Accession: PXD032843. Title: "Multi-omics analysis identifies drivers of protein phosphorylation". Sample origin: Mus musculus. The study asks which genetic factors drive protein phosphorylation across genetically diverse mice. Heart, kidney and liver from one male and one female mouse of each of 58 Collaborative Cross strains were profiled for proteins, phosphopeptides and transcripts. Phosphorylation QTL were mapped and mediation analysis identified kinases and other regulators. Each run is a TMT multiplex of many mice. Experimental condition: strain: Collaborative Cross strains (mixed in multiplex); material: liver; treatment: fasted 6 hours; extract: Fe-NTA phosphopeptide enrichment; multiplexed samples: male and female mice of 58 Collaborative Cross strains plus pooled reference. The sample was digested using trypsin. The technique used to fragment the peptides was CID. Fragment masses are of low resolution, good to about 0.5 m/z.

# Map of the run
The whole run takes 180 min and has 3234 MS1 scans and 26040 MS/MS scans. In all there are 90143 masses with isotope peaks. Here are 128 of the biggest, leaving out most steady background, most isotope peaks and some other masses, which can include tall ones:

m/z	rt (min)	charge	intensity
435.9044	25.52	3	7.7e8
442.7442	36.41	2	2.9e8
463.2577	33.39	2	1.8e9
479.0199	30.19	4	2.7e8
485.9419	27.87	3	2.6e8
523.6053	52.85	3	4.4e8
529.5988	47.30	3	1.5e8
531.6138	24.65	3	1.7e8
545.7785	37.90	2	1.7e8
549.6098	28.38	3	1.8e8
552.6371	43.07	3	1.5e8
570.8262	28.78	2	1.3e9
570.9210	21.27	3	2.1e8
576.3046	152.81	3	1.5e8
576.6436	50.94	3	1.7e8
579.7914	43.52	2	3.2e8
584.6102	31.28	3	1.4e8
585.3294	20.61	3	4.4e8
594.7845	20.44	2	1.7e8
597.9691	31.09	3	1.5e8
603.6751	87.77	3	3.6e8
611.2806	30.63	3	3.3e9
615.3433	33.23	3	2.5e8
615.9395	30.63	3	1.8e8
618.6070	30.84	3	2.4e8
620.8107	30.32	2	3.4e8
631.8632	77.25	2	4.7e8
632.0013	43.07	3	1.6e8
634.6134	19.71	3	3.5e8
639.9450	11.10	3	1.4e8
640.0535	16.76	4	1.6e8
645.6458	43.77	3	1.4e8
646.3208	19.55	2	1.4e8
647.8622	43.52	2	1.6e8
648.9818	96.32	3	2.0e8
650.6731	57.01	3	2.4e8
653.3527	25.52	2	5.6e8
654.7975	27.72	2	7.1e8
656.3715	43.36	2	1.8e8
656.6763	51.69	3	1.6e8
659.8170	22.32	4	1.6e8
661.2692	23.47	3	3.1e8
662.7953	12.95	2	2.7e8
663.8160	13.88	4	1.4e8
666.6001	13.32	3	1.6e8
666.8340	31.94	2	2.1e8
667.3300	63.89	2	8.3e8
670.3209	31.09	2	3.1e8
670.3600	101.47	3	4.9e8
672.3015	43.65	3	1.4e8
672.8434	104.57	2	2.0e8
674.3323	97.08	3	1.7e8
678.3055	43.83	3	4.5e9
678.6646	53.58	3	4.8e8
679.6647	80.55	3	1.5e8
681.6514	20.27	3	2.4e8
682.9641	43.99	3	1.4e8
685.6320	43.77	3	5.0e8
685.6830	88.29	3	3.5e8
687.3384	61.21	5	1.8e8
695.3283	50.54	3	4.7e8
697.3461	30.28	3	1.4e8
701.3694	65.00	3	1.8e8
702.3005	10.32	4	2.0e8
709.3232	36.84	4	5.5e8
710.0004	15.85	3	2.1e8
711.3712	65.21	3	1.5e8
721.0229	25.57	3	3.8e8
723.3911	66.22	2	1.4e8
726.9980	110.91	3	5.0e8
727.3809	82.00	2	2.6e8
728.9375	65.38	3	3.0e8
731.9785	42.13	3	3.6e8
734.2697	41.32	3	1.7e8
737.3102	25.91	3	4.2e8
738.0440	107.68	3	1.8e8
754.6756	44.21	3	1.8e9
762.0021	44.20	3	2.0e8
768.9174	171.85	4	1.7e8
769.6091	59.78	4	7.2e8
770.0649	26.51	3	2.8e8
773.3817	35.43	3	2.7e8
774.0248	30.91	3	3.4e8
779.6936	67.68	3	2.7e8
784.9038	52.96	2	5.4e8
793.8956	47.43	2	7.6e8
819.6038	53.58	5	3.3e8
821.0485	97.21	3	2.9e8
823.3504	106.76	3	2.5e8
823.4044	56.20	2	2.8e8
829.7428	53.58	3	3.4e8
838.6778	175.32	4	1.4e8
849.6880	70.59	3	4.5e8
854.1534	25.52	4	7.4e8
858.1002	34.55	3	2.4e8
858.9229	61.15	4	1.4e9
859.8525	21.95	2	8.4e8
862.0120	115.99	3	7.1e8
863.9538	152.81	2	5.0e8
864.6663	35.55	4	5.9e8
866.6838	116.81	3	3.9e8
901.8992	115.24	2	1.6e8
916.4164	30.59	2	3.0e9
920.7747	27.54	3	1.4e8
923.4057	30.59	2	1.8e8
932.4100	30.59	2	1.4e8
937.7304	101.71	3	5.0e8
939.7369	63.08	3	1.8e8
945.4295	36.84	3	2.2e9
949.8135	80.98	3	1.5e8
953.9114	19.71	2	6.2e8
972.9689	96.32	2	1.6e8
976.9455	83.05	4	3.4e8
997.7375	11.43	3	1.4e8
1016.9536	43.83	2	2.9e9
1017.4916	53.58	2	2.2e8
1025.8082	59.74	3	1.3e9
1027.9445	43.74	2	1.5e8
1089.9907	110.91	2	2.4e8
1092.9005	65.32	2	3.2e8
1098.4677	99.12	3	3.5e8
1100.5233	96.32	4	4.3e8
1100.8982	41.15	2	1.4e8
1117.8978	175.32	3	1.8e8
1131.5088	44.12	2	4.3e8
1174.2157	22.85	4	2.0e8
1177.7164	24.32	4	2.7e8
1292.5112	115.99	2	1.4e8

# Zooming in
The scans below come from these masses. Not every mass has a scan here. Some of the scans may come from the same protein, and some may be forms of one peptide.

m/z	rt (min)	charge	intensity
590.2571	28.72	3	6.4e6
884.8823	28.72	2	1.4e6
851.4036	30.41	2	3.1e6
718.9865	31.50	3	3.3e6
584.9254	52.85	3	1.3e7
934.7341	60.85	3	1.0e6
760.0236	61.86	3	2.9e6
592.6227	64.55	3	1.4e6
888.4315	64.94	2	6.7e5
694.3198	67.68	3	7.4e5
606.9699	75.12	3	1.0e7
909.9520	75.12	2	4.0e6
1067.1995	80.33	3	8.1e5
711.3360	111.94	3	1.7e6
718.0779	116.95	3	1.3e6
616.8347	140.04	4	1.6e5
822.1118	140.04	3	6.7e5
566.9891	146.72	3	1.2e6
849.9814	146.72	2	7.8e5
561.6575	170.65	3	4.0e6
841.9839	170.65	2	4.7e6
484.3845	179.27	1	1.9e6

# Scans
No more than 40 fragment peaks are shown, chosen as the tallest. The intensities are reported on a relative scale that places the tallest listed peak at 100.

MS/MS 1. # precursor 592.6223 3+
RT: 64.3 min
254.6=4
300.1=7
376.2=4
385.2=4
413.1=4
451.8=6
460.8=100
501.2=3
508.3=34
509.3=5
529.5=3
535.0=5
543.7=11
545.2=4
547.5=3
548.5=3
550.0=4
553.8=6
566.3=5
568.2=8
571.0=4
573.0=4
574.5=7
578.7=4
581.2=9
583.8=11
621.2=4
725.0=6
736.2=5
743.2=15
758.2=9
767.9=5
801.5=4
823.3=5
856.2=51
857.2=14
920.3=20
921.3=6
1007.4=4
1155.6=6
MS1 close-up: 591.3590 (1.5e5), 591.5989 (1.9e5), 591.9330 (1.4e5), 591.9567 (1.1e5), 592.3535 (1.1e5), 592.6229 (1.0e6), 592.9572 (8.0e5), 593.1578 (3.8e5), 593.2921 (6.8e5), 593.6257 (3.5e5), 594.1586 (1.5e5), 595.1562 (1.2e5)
Annotation: 508.3 -> y4; 254.6 -> y4^2+; 621.2 -> y5 +I; 736.2 -> y6 +D; 823.3 -> y7 +S; 920.3 -> y8 +P; 460.8 -> y8^2+; 743.2 -> b5; 856.2 -> b6 +L; 801.5 -> b13^2+; 501.2 -> b3-H3PO4; 725.0 -> b5-H2O; 758.2 -> b6-H3PO4; 571.0 -> a3; 581.2 -> b3-H2O or y11-NH3^2+; 509.3 -> y4 isotope; 857.2 -> b6 isotope; 921.3 -> y8 isotope
Proposed sequence: (+229.16)-S(+79.97)SDSGLPSDIPHVR
Certainty: low
Alternative assignments: (+229.16)-SS(+79.97)DSGLPSDIPHVR - low; (+229.16)-SSDS(+79.97)GLPSDIPHVR - very low
The fragments leave the site open.
Protein: Trem-like transcript 1 protein (Treml1, Q8K558)

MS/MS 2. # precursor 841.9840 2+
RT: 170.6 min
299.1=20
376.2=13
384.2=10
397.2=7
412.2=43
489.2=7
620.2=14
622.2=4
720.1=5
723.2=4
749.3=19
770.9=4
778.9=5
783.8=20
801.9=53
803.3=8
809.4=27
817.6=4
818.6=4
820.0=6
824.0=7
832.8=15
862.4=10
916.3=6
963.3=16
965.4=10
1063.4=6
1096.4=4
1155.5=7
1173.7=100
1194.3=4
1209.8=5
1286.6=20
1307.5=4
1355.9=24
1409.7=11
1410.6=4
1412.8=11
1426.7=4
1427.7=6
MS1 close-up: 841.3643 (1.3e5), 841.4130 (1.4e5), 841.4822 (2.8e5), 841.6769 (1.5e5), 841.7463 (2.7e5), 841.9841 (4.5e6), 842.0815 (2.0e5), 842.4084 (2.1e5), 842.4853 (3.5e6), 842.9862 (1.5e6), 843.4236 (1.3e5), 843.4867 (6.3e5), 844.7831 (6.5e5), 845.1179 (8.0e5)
Annotation: 376.2 -> y1 +K(+229.16); 489.2 -> y2 +L; 620.2 -> y3 +M; 749.3 -> y4 +E; 862.4 -> y5 +I; 963.3 -> y6 +T; 1173.7 -> y8 +PI; 1286.6 -> y9 +L; 397.2 -> b1 +(+229.16)-S(+79.97); 1063.4 -> b7; 1307.5 -> b9 +ML; 1155.5 -> y8-H2O; 412.2 -> b2-H3PO4; 622.2 -> b4-H3PO4; 723.2 -> b5-H3PO4; 803.3 -> b5-H2O; 916.3 -> b6-H2O; 965.4 -> b7-H3PO4; 1096.4 -> b8-H3PO4; 1209.8 -> b9-H3PO4; 832.8 -> precursor-H2O^2+
Proposed sequence: (+229.16)-S(+79.97)LPITIEMLK(+229.16)
Certainty: high
Protein: Phosphatase and actin regulator 4 (Phactr4, Q501J7)

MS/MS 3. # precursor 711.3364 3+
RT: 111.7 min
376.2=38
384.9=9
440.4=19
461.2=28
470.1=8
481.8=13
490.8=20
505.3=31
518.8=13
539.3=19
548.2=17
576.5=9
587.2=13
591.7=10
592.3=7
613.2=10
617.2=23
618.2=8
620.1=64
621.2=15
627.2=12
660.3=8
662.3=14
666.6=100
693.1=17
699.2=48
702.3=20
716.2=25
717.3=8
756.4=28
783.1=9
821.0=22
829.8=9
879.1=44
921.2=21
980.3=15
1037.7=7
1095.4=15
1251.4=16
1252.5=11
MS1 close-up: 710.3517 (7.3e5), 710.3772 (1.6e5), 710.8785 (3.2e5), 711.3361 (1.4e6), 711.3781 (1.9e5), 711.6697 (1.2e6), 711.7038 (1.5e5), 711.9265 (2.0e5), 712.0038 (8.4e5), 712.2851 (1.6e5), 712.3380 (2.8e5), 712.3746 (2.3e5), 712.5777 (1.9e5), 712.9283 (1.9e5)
Annotation: 376.2 -> y1 +K(+229.16); 505.3 -> y2 +E; 620.1 -> y3 +D; 576.5 -> y7^2+; 627.2 -> y8^2+ +T; 587.2 -> b3 +(+229.16)-MLL; 716.2 -> b4 +E; 980.3 -> b6 +YT; 490.8 -> b6^2+; 1095.4 -> b7 +D; 548.2 -> b7^2+; 591.7 -> b8^2+ +S; 879.1 -> b12^2+; 470.1 -> y6-H3PO4^2+; 481.8 -> b6-H2O^2+; 539.3 -> b7-H2O^2+; 1251.4 -> b9-H3PO4; 666.6 -> b9-H2O^2+; 829.8 -> y11^2+ or b12-H3PO4^2+; 621.2 -> y3 isotope; 717.3 -> b4 isotope; 1252.5 -> b9-H3PO4 isotope
Proposed sequence: (+229.16)-MLLEYTDSS(+79.97)YDEK(+229.16)
Certainty: medium
Alternative assignments: (+229.16)-MLLEYTDS(+79.97)SYDEK(+229.16) - very low
The fragments leave the site open.
Protein: Glutathione S-transferase Mu 1 (Gstm1, P10649)

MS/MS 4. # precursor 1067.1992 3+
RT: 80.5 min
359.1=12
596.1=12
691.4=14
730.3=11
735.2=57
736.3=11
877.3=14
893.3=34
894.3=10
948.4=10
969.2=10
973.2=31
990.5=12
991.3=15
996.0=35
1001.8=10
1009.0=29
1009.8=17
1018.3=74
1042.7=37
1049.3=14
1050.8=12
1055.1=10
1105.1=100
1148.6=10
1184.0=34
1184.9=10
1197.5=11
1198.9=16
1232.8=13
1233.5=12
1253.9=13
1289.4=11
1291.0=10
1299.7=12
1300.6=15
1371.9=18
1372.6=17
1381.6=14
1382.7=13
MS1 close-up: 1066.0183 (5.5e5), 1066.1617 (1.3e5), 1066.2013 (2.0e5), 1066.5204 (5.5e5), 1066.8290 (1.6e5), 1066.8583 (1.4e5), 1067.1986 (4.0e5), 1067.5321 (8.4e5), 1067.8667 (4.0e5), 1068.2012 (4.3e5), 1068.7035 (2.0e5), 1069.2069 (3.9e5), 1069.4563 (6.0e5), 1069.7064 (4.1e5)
Annotation: 735.2 -> y7; 877.3 -> y9 +AA; 948.4 -> y10 +A; 1381.6 -> y15; 691.4 -> y15^2+; 1105.1 -> y23^2+; 1253.9 -> y26^2+ +PSI; 1289.4 -> y27^2+ +A; 359.1 -> b1 +(+229.16)-E; 991.3 -> b7; 1197.5 -> b22^2+; 1233.5 -> b23^2+ +A; 596.1 -> b4-H3PO4; 893.3 -> b7-H3PO4; 1009.0 -> b19-H3PO4^2+; 1148.6 -> b22-H3PO4^2+; 1184.0 -> b23-H3PO4^2+; 736.3 -> y7 isotope; 894.3 -> b7-H3PO4 isotope; 1382.7 -> y15 isotope
Proposed sequence: (+229.16)-EPS(+79.97)APSIPPPAYQSSPAAGHAAAPPTPAPR
Certainty: medium
Alternative assignments: (+229.16)-EPSAPS(+79.97)IPPPAYQSSPAAGHAAAPPTPAPR - very low
The fragments leave the site open.
Protein: Programmed cell death 6-interacting protein (Pdcd6ip, Q9WU78)

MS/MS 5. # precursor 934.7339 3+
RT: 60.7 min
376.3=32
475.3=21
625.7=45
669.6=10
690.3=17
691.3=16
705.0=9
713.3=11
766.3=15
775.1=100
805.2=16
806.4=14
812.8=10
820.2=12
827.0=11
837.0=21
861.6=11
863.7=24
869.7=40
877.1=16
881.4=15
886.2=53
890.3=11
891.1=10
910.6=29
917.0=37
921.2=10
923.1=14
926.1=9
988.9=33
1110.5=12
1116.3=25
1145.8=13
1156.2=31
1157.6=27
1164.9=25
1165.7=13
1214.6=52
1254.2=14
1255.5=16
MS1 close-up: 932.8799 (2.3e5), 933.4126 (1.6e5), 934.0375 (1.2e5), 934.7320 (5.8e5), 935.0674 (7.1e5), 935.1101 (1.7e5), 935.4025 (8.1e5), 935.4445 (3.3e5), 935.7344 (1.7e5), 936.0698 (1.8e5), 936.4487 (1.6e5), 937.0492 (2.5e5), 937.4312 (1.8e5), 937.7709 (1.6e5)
Annotation: 376.3 -> y1 +K(+229.16); 475.3 -> y2 +V; 690.3 -> y4 +SQ; 805.2 -> y5 +D; 625.7 -> y9^2+; 775.1 -> y12^2+ +PDS; 923.1 -> b7; 1254.2 -> b10 +DSE; 861.6 -> b15^2+; 1156.2 -> b10-H3PO4; 886.2 -> b16-H3PO4^2+; 1164.9 -> b21-H3PO4^2+ or b20^2+
Proposed sequence: (+229.16)-AS(+79.97)S(+79.97)SGGSDSEPDSPAFEDSQVK(+229.16)
Certainty: very low
Alternative assignments: (+229.16)-AS(+79.97)SS(+79.97)GGSDSEPDSPAFEDSQVK(+229.16) - very low; (+229.16)-ASS(+79.97)SGGS(+79.97)DSEPDSPAFEDSQVK(+229.16) - very low; (+229.16)-ASS(+79.97)S(+79.97)GGSDSEPDSPAFEDSQVK(+229.16) - very low
The fragments leave the site open.
Protein: Sterol regulatory element-binding protein 1 (Srebf1, Q9WTN3), if the peptide is right

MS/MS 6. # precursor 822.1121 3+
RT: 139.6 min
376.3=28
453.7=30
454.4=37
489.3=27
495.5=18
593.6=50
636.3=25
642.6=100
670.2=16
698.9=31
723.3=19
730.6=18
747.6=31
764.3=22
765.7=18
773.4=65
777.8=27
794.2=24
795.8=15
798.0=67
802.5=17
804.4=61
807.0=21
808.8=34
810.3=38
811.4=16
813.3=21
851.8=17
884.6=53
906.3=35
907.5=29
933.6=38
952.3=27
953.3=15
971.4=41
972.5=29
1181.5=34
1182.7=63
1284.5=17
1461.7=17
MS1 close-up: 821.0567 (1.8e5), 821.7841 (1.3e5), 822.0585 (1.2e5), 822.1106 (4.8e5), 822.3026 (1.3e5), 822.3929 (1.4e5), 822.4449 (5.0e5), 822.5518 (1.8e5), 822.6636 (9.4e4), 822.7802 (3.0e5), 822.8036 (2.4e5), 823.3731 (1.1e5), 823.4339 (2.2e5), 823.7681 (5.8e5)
Annotation: 906.3 -> y8; 453.7 -> y8^2+; 593.6 -> y10^2+ +VT(+79.97); 642.6 -> y11^2+ +P; 698.9 -> y12^2+ +L; 747.6 -> y13^2+ +P; 670.2 -> b4; 971.4 -> b7 +LTS; 1181.5 -> b9 +PL; 730.6 -> b12-H3PO4^2+; 933.6 -> b15^2+ or y17^2+; 972.5 -> b7 isotope
Proposed sequence: (+229.16)-IQQALTSPLPVT(+79.97)PPLEGTHR
Certainty: fairly high
Protein: Phosphatase and actin regulator 4 (Phactr4, Q501J7)

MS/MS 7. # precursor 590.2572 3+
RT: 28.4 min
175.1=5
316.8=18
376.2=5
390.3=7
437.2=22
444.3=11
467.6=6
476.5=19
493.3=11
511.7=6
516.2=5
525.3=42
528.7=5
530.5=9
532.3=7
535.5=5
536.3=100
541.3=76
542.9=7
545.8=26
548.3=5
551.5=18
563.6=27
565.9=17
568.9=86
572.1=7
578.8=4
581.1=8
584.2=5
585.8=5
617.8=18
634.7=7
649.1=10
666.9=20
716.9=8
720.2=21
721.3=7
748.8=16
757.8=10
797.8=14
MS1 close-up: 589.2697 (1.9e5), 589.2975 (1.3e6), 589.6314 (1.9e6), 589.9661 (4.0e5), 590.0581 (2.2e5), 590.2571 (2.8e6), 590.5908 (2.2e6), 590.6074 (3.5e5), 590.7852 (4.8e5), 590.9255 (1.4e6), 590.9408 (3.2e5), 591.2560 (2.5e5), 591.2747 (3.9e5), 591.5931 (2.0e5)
Annotation: 175.1 -> y1 +R; 437.2 -> y3 +FD; 649.1 -> y5 +PD; 720.2 -> y6 +A; 467.6 -> b5^2+; 525.3 -> b6^2+ +D; 666.9 -> b9^2+ +APD; 797.8 -> b11^2+ +FD; 532.3 -> b2-NH3; 316.8 -> b3-H3PO4^2+; 390.3 -> b4-H3PO4^2+; 476.5 -> b6-H3PO4^2+; 516.2 -> b6-H2O^2+; 551.5 -> b7-H2O^2+; 617.8 -> b9-H3PO4^2+; 748.8 -> b11-H3PO4^2+; 584.2 -> precursor-H2O^3+; 721.3 -> y6 isotope
Proposed sequence: (+229.16)-RYT(+79.97)M(+15.99)GDAPDFDR
Certainty: high
Protein: Glutathione S-transferase Mu 1 (Gstm1, P10649)

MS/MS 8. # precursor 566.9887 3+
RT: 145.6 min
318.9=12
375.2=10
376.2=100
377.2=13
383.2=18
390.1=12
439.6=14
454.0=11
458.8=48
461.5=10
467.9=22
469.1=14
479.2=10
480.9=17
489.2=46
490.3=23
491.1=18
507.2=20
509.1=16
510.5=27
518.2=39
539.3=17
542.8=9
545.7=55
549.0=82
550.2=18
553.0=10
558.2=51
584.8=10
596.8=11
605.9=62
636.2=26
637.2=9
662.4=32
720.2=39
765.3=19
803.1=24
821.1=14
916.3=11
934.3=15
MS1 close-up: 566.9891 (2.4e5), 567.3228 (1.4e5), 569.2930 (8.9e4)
Relative to scan 2, this peptide measures about 15.99 Da heavier. The peaks in common include that scan's y1 and y2. Shifted by that mass: scan 2's y3 to 636.2, y4 to 765.3.
Annotation: 376.2 -> y1 +K(+229.16); 489.2 -> y2 +L; 636.2 -> y3 +M(+15.99); 318.9 -> y3^2+; 765.3 -> y4 +E; 383.2 -> y4^2+; 439.6 -> y5^2+ +I; 720.2 -> b4; 821.1 -> b5 +T; 934.3 -> b6 +I; 467.9 -> b6^2+; 605.9 -> b8^2+ +EM(+15.99); 662.4 -> b9^2+ +L; 509.1 -> b3-H3PO4; 458.8 -> b6-H2O^2+; 596.8 -> b8-H2O^2+; 377.2 -> y1 isotope; 637.2 -> y3 isotope
Proposed sequence: (+229.16)-S(+79.97)LPITIEM(+15.99)LK(+229.16)
Certainty: fairly high
Protein: Phosphatase and actin regulator 4 (Phactr4, Q501J7)

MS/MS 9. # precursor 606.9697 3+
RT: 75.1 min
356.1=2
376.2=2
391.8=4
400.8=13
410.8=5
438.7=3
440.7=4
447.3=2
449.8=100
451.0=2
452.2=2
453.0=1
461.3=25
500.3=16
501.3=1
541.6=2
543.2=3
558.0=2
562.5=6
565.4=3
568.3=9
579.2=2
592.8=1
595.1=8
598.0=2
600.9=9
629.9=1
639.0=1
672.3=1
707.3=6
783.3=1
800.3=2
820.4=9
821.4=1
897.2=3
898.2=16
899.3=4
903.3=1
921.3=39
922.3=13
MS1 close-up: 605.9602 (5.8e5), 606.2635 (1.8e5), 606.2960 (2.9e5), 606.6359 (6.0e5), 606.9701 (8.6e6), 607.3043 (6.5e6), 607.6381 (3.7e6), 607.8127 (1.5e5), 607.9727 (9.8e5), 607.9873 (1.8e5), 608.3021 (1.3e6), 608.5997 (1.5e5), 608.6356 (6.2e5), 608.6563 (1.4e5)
Annotation: 376.2 -> y1 +K(+229.16); 543.2 -> y2 +S(+79.97); 898.2 -> y5 +PEE; 449.8 -> y5^2+; 500.3 -> y6^2+ +T; 707.3 -> b4; 820.4 -> b5 +L; 410.8 -> b5^2+; 921.3 -> b6 +T; 461.3 -> b6^2+; 400.8 -> y5-H3PO4^2+; 440.7 -> y5-H2O^2+; 565.4 -> b8-H2O^2+; 600.9 -> precursor-H2O^3+; 821.4 -> b5 isotope; 899.3 -> y5 isotope; 922.3 -> b6 isotope
Proposed sequence: (+229.16)-SFDQLTPEES(+79.97)K(+229.16)
Certainty: high
Protein: Calumenin (Calu, O35887)

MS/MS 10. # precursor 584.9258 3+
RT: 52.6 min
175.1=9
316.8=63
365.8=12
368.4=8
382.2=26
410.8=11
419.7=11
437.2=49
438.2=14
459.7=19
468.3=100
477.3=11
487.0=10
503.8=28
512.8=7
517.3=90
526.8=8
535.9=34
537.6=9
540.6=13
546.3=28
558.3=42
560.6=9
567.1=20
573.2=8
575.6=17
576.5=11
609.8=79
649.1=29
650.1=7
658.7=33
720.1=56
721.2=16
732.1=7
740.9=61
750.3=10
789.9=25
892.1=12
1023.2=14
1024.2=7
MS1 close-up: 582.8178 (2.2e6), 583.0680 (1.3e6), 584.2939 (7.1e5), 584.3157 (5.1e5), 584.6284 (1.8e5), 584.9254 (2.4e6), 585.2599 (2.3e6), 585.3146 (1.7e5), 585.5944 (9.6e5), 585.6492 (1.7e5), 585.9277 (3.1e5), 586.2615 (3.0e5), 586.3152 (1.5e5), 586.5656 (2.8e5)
Relative to scan 7, this peptide measures about 15.99 Da lighter. The peaks in common include scan 7's y3, y5 and y6. Moved by the same mass, divided by the ion's charge: scan 7's b5^2+ to 459.7, b6^2+ to 517.3, b9^2+ to 658.7, b11^2+ to 789.9.
Annotation: 437.2 -> y3 +FDR; 649.1 -> y5 +PD; 720.1 -> y6 +A; 892.1 -> y8 +GD; 1023.2 -> y9 +M; 365.8 -> b3^2+ +(+229.16)-RYT(+79.97); 459.7 -> b5^2+ +MG; 517.3 -> b6^2+ +D; 658.7 -> b9^2+ +APD; 732.1 -> b10^2+ +F; 789.9 -> b11^2+ +D; 316.8 -> b3-H3PO4^2+; 382.2 -> b4-H3PO4^2+; 410.8 -> b5-H3PO4^2+; 468.3 -> b6-H3PO4^2+; 503.8 -> b7-H3PO4^2+; 609.8 -> b9-H3PO4^2+; 740.9 -> b11-H3PO4^2+; 438.2 -> y3 isotope; 650.1 -> y5 isotope; 721.2 -> y6 isotope; 1024.2 -> y9 isotope
Proposed sequence: (+229.16)-RYT(+79.97)MGDAPDFDR
Certainty: high
Protein: Glutathione S-transferase Mu 1 (Gstm1, P10649)

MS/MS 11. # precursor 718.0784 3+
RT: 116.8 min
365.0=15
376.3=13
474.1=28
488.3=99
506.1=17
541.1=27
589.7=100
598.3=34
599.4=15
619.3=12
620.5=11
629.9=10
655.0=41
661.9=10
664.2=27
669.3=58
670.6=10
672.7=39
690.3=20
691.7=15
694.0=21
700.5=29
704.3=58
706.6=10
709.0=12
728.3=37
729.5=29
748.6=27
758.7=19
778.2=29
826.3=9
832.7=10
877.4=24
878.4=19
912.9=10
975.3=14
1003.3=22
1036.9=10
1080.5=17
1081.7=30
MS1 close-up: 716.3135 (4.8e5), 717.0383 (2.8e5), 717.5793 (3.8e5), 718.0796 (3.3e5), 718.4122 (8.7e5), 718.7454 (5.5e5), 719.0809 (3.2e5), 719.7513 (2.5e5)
Annotation: 376.3 -> y1 +K(+229.16); 728.3 -> y5; 1080.5 -> y9; 541.1 -> y9^2+; 589.7 -> y10^2+ +P; 672.7 -> y11^2+ +S(+79.97); 778.2 -> y13^2+ +PL; 912.9 -> y16^2+ +TPA; 598.3 -> b4; 975.3 -> b7 +PLS(+79.97); 832.7 -> b15^2+; 877.4 -> b7-H3PO4; 488.3 -> b7^2+ or b8-H3PO4^2+; 599.4 -> b4 isotope
Proposed sequence: (+229.16)-VTPAPLS(+79.97)PPPSAPAALK(+229.16)
Certainty: fairly high
Alternative assignments: (+229.16)-VT(+79.97)PAPLSPPPSAPAALK(+229.16) - very low
The fragments leave the site open.
Protein: Sterol regulatory element-binding protein 1 (Srebf1, Q9WTN3)

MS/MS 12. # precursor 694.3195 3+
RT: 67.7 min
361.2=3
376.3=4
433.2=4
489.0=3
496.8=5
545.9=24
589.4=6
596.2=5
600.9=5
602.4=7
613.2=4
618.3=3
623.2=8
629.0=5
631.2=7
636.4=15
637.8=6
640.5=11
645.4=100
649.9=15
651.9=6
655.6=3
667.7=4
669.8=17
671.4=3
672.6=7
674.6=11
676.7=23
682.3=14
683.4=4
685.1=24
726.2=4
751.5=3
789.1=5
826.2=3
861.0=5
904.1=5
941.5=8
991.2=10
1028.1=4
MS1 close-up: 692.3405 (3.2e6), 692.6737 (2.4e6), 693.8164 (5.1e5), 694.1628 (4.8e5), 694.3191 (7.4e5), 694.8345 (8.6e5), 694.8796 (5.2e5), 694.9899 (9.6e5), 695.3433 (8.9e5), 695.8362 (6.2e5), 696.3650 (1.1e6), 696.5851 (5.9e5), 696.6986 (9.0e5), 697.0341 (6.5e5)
Annotation: 826.2 -> y8; 545.9 -> y10^2+ +PS(+79.97); 789.1 -> b5; 904.1 -> b6 +D; 991.2 -> b7 +S; 676.7 -> b10^2+ +PS(+79.97)P
Proposed sequence: (+229.16)-MEAEVDSPS(+79.97)PAPSLGER
Certainty: low
Alternative assignments: (+229.16)-MEAEVDSPSPAPS(+79.97)LGER - low; (+229.16)-MEAEVDS(+79.97)PSPAPSLGER - very low
The fragments leave the site open.
Protein: Chromodomain helicase DNA binding protein 3 (Chd3, B1AR17)

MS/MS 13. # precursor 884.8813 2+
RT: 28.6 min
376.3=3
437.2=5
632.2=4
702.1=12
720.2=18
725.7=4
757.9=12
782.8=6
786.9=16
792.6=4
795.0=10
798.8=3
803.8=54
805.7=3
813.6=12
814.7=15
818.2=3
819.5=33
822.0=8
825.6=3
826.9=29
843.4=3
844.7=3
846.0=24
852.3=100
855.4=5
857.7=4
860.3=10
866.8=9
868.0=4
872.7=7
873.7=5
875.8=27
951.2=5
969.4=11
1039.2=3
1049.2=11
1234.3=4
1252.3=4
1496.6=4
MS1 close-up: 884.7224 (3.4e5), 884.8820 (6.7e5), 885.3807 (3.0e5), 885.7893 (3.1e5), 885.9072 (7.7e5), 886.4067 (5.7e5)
Against scan 10, this peptide measures about 15.99 Da heavier. Recurring here: scan 10's y3 and y6. Shifted by that mass: that scan's y9 to 1039.2.
Annotation: 437.2 -> y3 +FDR; 720.2 -> y6 +APD; 1039.2 -> y9 +M(+15.99)GD; 1049.2 -> b6; 818.2 -> y7-NH3; 860.3 -> b4-NH3; 951.2 -> b6-H3PO4; 1234.3 -> b9-H3PO4; 1496.6 -> b11-H3PO4; 702.1 -> a3 or y6-H2O; 875.8 -> precursor-H2O^2+
Proposed sequence: (+229.16)-RYT(+79.97)M(+15.99)GDAPDFDR
Certainty: fairly high
Protein: Glutathione S-transferase Mu 1 (Gstm1, P10649)

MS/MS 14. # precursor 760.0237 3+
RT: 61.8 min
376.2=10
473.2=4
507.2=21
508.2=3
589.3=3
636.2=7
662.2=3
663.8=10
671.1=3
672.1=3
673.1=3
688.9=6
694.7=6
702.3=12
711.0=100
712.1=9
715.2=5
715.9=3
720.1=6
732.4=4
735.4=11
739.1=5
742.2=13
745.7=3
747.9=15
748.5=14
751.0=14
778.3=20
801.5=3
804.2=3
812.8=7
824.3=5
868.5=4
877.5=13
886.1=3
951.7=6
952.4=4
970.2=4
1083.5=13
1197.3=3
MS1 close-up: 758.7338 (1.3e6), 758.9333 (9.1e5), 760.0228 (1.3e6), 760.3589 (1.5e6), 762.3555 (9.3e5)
Annotation: 376.2 -> y1 +K(+229.16); 507.2 -> y2 +M; 636.2 -> y3 +E; 824.3 -> y5 +TS; 970.2 -> b6; 1083.5 -> b7 +I; 1197.3 -> b8 +N; 663.8 -> b9^2+ +E; 778.3 -> b11^2+ +QT; 589.3 -> y8-H2O^2+; 812.8 -> b12-H2O^2+; 877.5 -> b13-H2O^2+; 508.2 -> y2 isotope
Proposed sequence: (+229.16)-VDS(+79.97)TEEINEQTSEMK(+229.16)
Certainty: low
Alternative assignments: (+229.16)-VDST(+79.97)EEINEQTSEMK(+229.16) - very low
The fragments leave the site open.
Protein: Rho GTPase-activating protein 30 (Arhgap30, Q640N3)

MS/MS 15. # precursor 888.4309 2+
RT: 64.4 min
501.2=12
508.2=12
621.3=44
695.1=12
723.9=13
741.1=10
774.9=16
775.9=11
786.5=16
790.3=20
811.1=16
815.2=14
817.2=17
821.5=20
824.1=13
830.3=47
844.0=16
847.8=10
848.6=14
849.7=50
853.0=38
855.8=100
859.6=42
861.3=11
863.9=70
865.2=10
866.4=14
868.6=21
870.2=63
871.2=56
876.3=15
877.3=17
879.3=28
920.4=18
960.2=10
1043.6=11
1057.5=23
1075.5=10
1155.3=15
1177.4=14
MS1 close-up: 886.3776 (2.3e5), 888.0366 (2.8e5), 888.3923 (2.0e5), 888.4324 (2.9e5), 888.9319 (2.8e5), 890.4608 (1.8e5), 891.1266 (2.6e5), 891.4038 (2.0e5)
Annotation: 508.2 -> y4; 621.3 -> y5 +I; 920.4 -> y8 +PSD; 1177.4 -> y11 +SGL; 1155.3 -> b9; 501.2 -> b3-H3PO4; 1057.5 -> b9-H3PO4; 879.3 -> precursor-H2O^2+
Proposed sequence: (+229.16)-S(+79.97)SDSGLPSDIPHVR
Certainty: low
Alternative assignments: (+229.16)-SS(+79.97)DSGLPSDIPHVR - low; (+229.16)-SSDS(+79.97)GLPSDIPHVR - very low
The fragments leave the site open.
Protein: Trem-like transcript 1 protein (Treml1, Q8K558)

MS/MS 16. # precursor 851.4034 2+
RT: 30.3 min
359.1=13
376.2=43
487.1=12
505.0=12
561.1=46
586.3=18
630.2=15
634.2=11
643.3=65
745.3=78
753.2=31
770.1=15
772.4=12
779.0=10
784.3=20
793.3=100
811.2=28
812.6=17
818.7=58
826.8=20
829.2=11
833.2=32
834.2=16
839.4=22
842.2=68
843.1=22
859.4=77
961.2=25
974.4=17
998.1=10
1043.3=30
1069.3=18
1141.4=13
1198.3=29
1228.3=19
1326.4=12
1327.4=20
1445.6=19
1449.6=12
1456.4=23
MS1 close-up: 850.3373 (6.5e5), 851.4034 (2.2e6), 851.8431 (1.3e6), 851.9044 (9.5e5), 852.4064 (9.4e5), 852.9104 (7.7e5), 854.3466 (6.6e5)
Annotation: 376.2 -> y1 +K(+229.16); 586.3 -> y3 +PI; 643.3 -> y4 +G; 772.4 -> y5 +E; 859.4 -> y6 +S; 974.4 -> y7 +D; 1141.4 -> y8 +S(+79.97); 561.1 -> b3 +(+229.16)-ESD; 1326.4 -> b10; 1043.3 -> y8-H3PO4; 630.2 -> b4-H3PO4; 745.3 -> b5-H3PO4; 961.2 -> b7-H3PO4; 1228.3 -> b10-H3PO4; 359.1 -> b1 or y1-NH3; 842.2 -> precursor-H2O^2+
Proposed sequence: (+229.16)-ESDS(+79.97)DSEGPIK(+229.16)
Certainty: fairly high
Protein: Phosphatase and actin regulator 4 (Phactr4, Q501J7)

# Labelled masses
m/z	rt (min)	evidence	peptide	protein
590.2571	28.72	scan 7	(+229.16)-RYT(+79.97)M(+15.99)GDAPDFDR	Gstm1
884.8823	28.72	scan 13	(+229.16)-RYT(+79.97)M(+15.99)GDAPDFDR	Gstm1
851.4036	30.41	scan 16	(+229.16)-ESDS(+79.97)DSEGPIK(+229.16)	Phactr4
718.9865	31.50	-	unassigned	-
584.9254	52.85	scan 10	(+229.16)-RYT(+79.97)MGDAPDFDR	Gstm1
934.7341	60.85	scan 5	(+229.16)-AS(+79.97)S(+79.97)SGGSDSEPDSPAFEDSQVK(+229.16) (only a guess)	Srebf1, if the peptide is right
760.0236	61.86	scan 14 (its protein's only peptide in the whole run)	(+229.16)-VDS(+79.97)TEEINEQTSEMK(+229.16) (site uncertain)	Arhgap30 (rests on one peptide)
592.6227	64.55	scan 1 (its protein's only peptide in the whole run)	(+229.16)-S(+79.97)SDSGLPSDIPHVR (site uncertain)	Treml1 (rests on one peptide)
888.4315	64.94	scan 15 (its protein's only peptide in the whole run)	(+229.16)-S(+79.97)SDSGLPSDIPHVR (site uncertain)	Treml1 (rests on one peptide)
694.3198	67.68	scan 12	(+229.16)-MEAEVDSPS(+79.97)PAPSLGER (site uncertain)	Chd3
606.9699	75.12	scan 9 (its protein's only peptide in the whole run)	(+229.16)-SFDQLTPEES(+79.97)K(+229.16)	Calu (rests on one peptide)
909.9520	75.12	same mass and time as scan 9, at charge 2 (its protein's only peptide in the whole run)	(+229.16)-SFDQLTPEES(+79.97)K(+229.16)	Calu (rests on one peptide)
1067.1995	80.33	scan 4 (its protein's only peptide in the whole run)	(+229.16)-EPS(+79.97)APSIPPPAYQSSPAAGHAAAPPTPAPR (site uncertain)	Pdcd6ip (rests on one peptide)
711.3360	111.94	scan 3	(+229.16)-MLLEYTDSS(+79.97)YDEK(+229.16) (site uncertain)	Gstm1
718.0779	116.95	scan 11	(+229.16)-VTPAPLS(+79.97)PPPSAPAALK(+229.16) (site uncertain)	Srebf1
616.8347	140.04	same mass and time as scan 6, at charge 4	(+229.16)-IQQALTSPLPVT(+79.97)PPLEGTHR	Phactr4
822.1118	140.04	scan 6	(+229.16)-IQQALTSPLPVT(+79.97)PPLEGTHR	Phactr4
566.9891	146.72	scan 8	(+229.16)-S(+79.97)LPITIEM(+15.99)LK(+229.16)	Phactr4
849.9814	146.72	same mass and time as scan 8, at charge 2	(+229.16)-S(+79.97)LPITIEM(+15.99)LK(+229.16)	Phactr4
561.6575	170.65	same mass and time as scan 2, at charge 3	(+229.16)-S(+79.97)LPITIEMLK(+229.16)	Phactr4
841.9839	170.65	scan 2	(+229.16)-S(+79.97)LPITIEMLK(+229.16)	Phactr4
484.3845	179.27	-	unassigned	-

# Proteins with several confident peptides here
- Scans 2, 6, 8 and 16: 3 peptides of Phosphatase and actin regulator 4 (Phactr4, Q501J7). These scans cover residues 414-433, 457-466 and 502-512 of its 694 residues.
- Scans 3, 7, 10 and 13: 2 peptides of Glutathione S-transferase Mu 1 (Gstm1, P10649). These scans cover residues 19-43 of its 218 residues.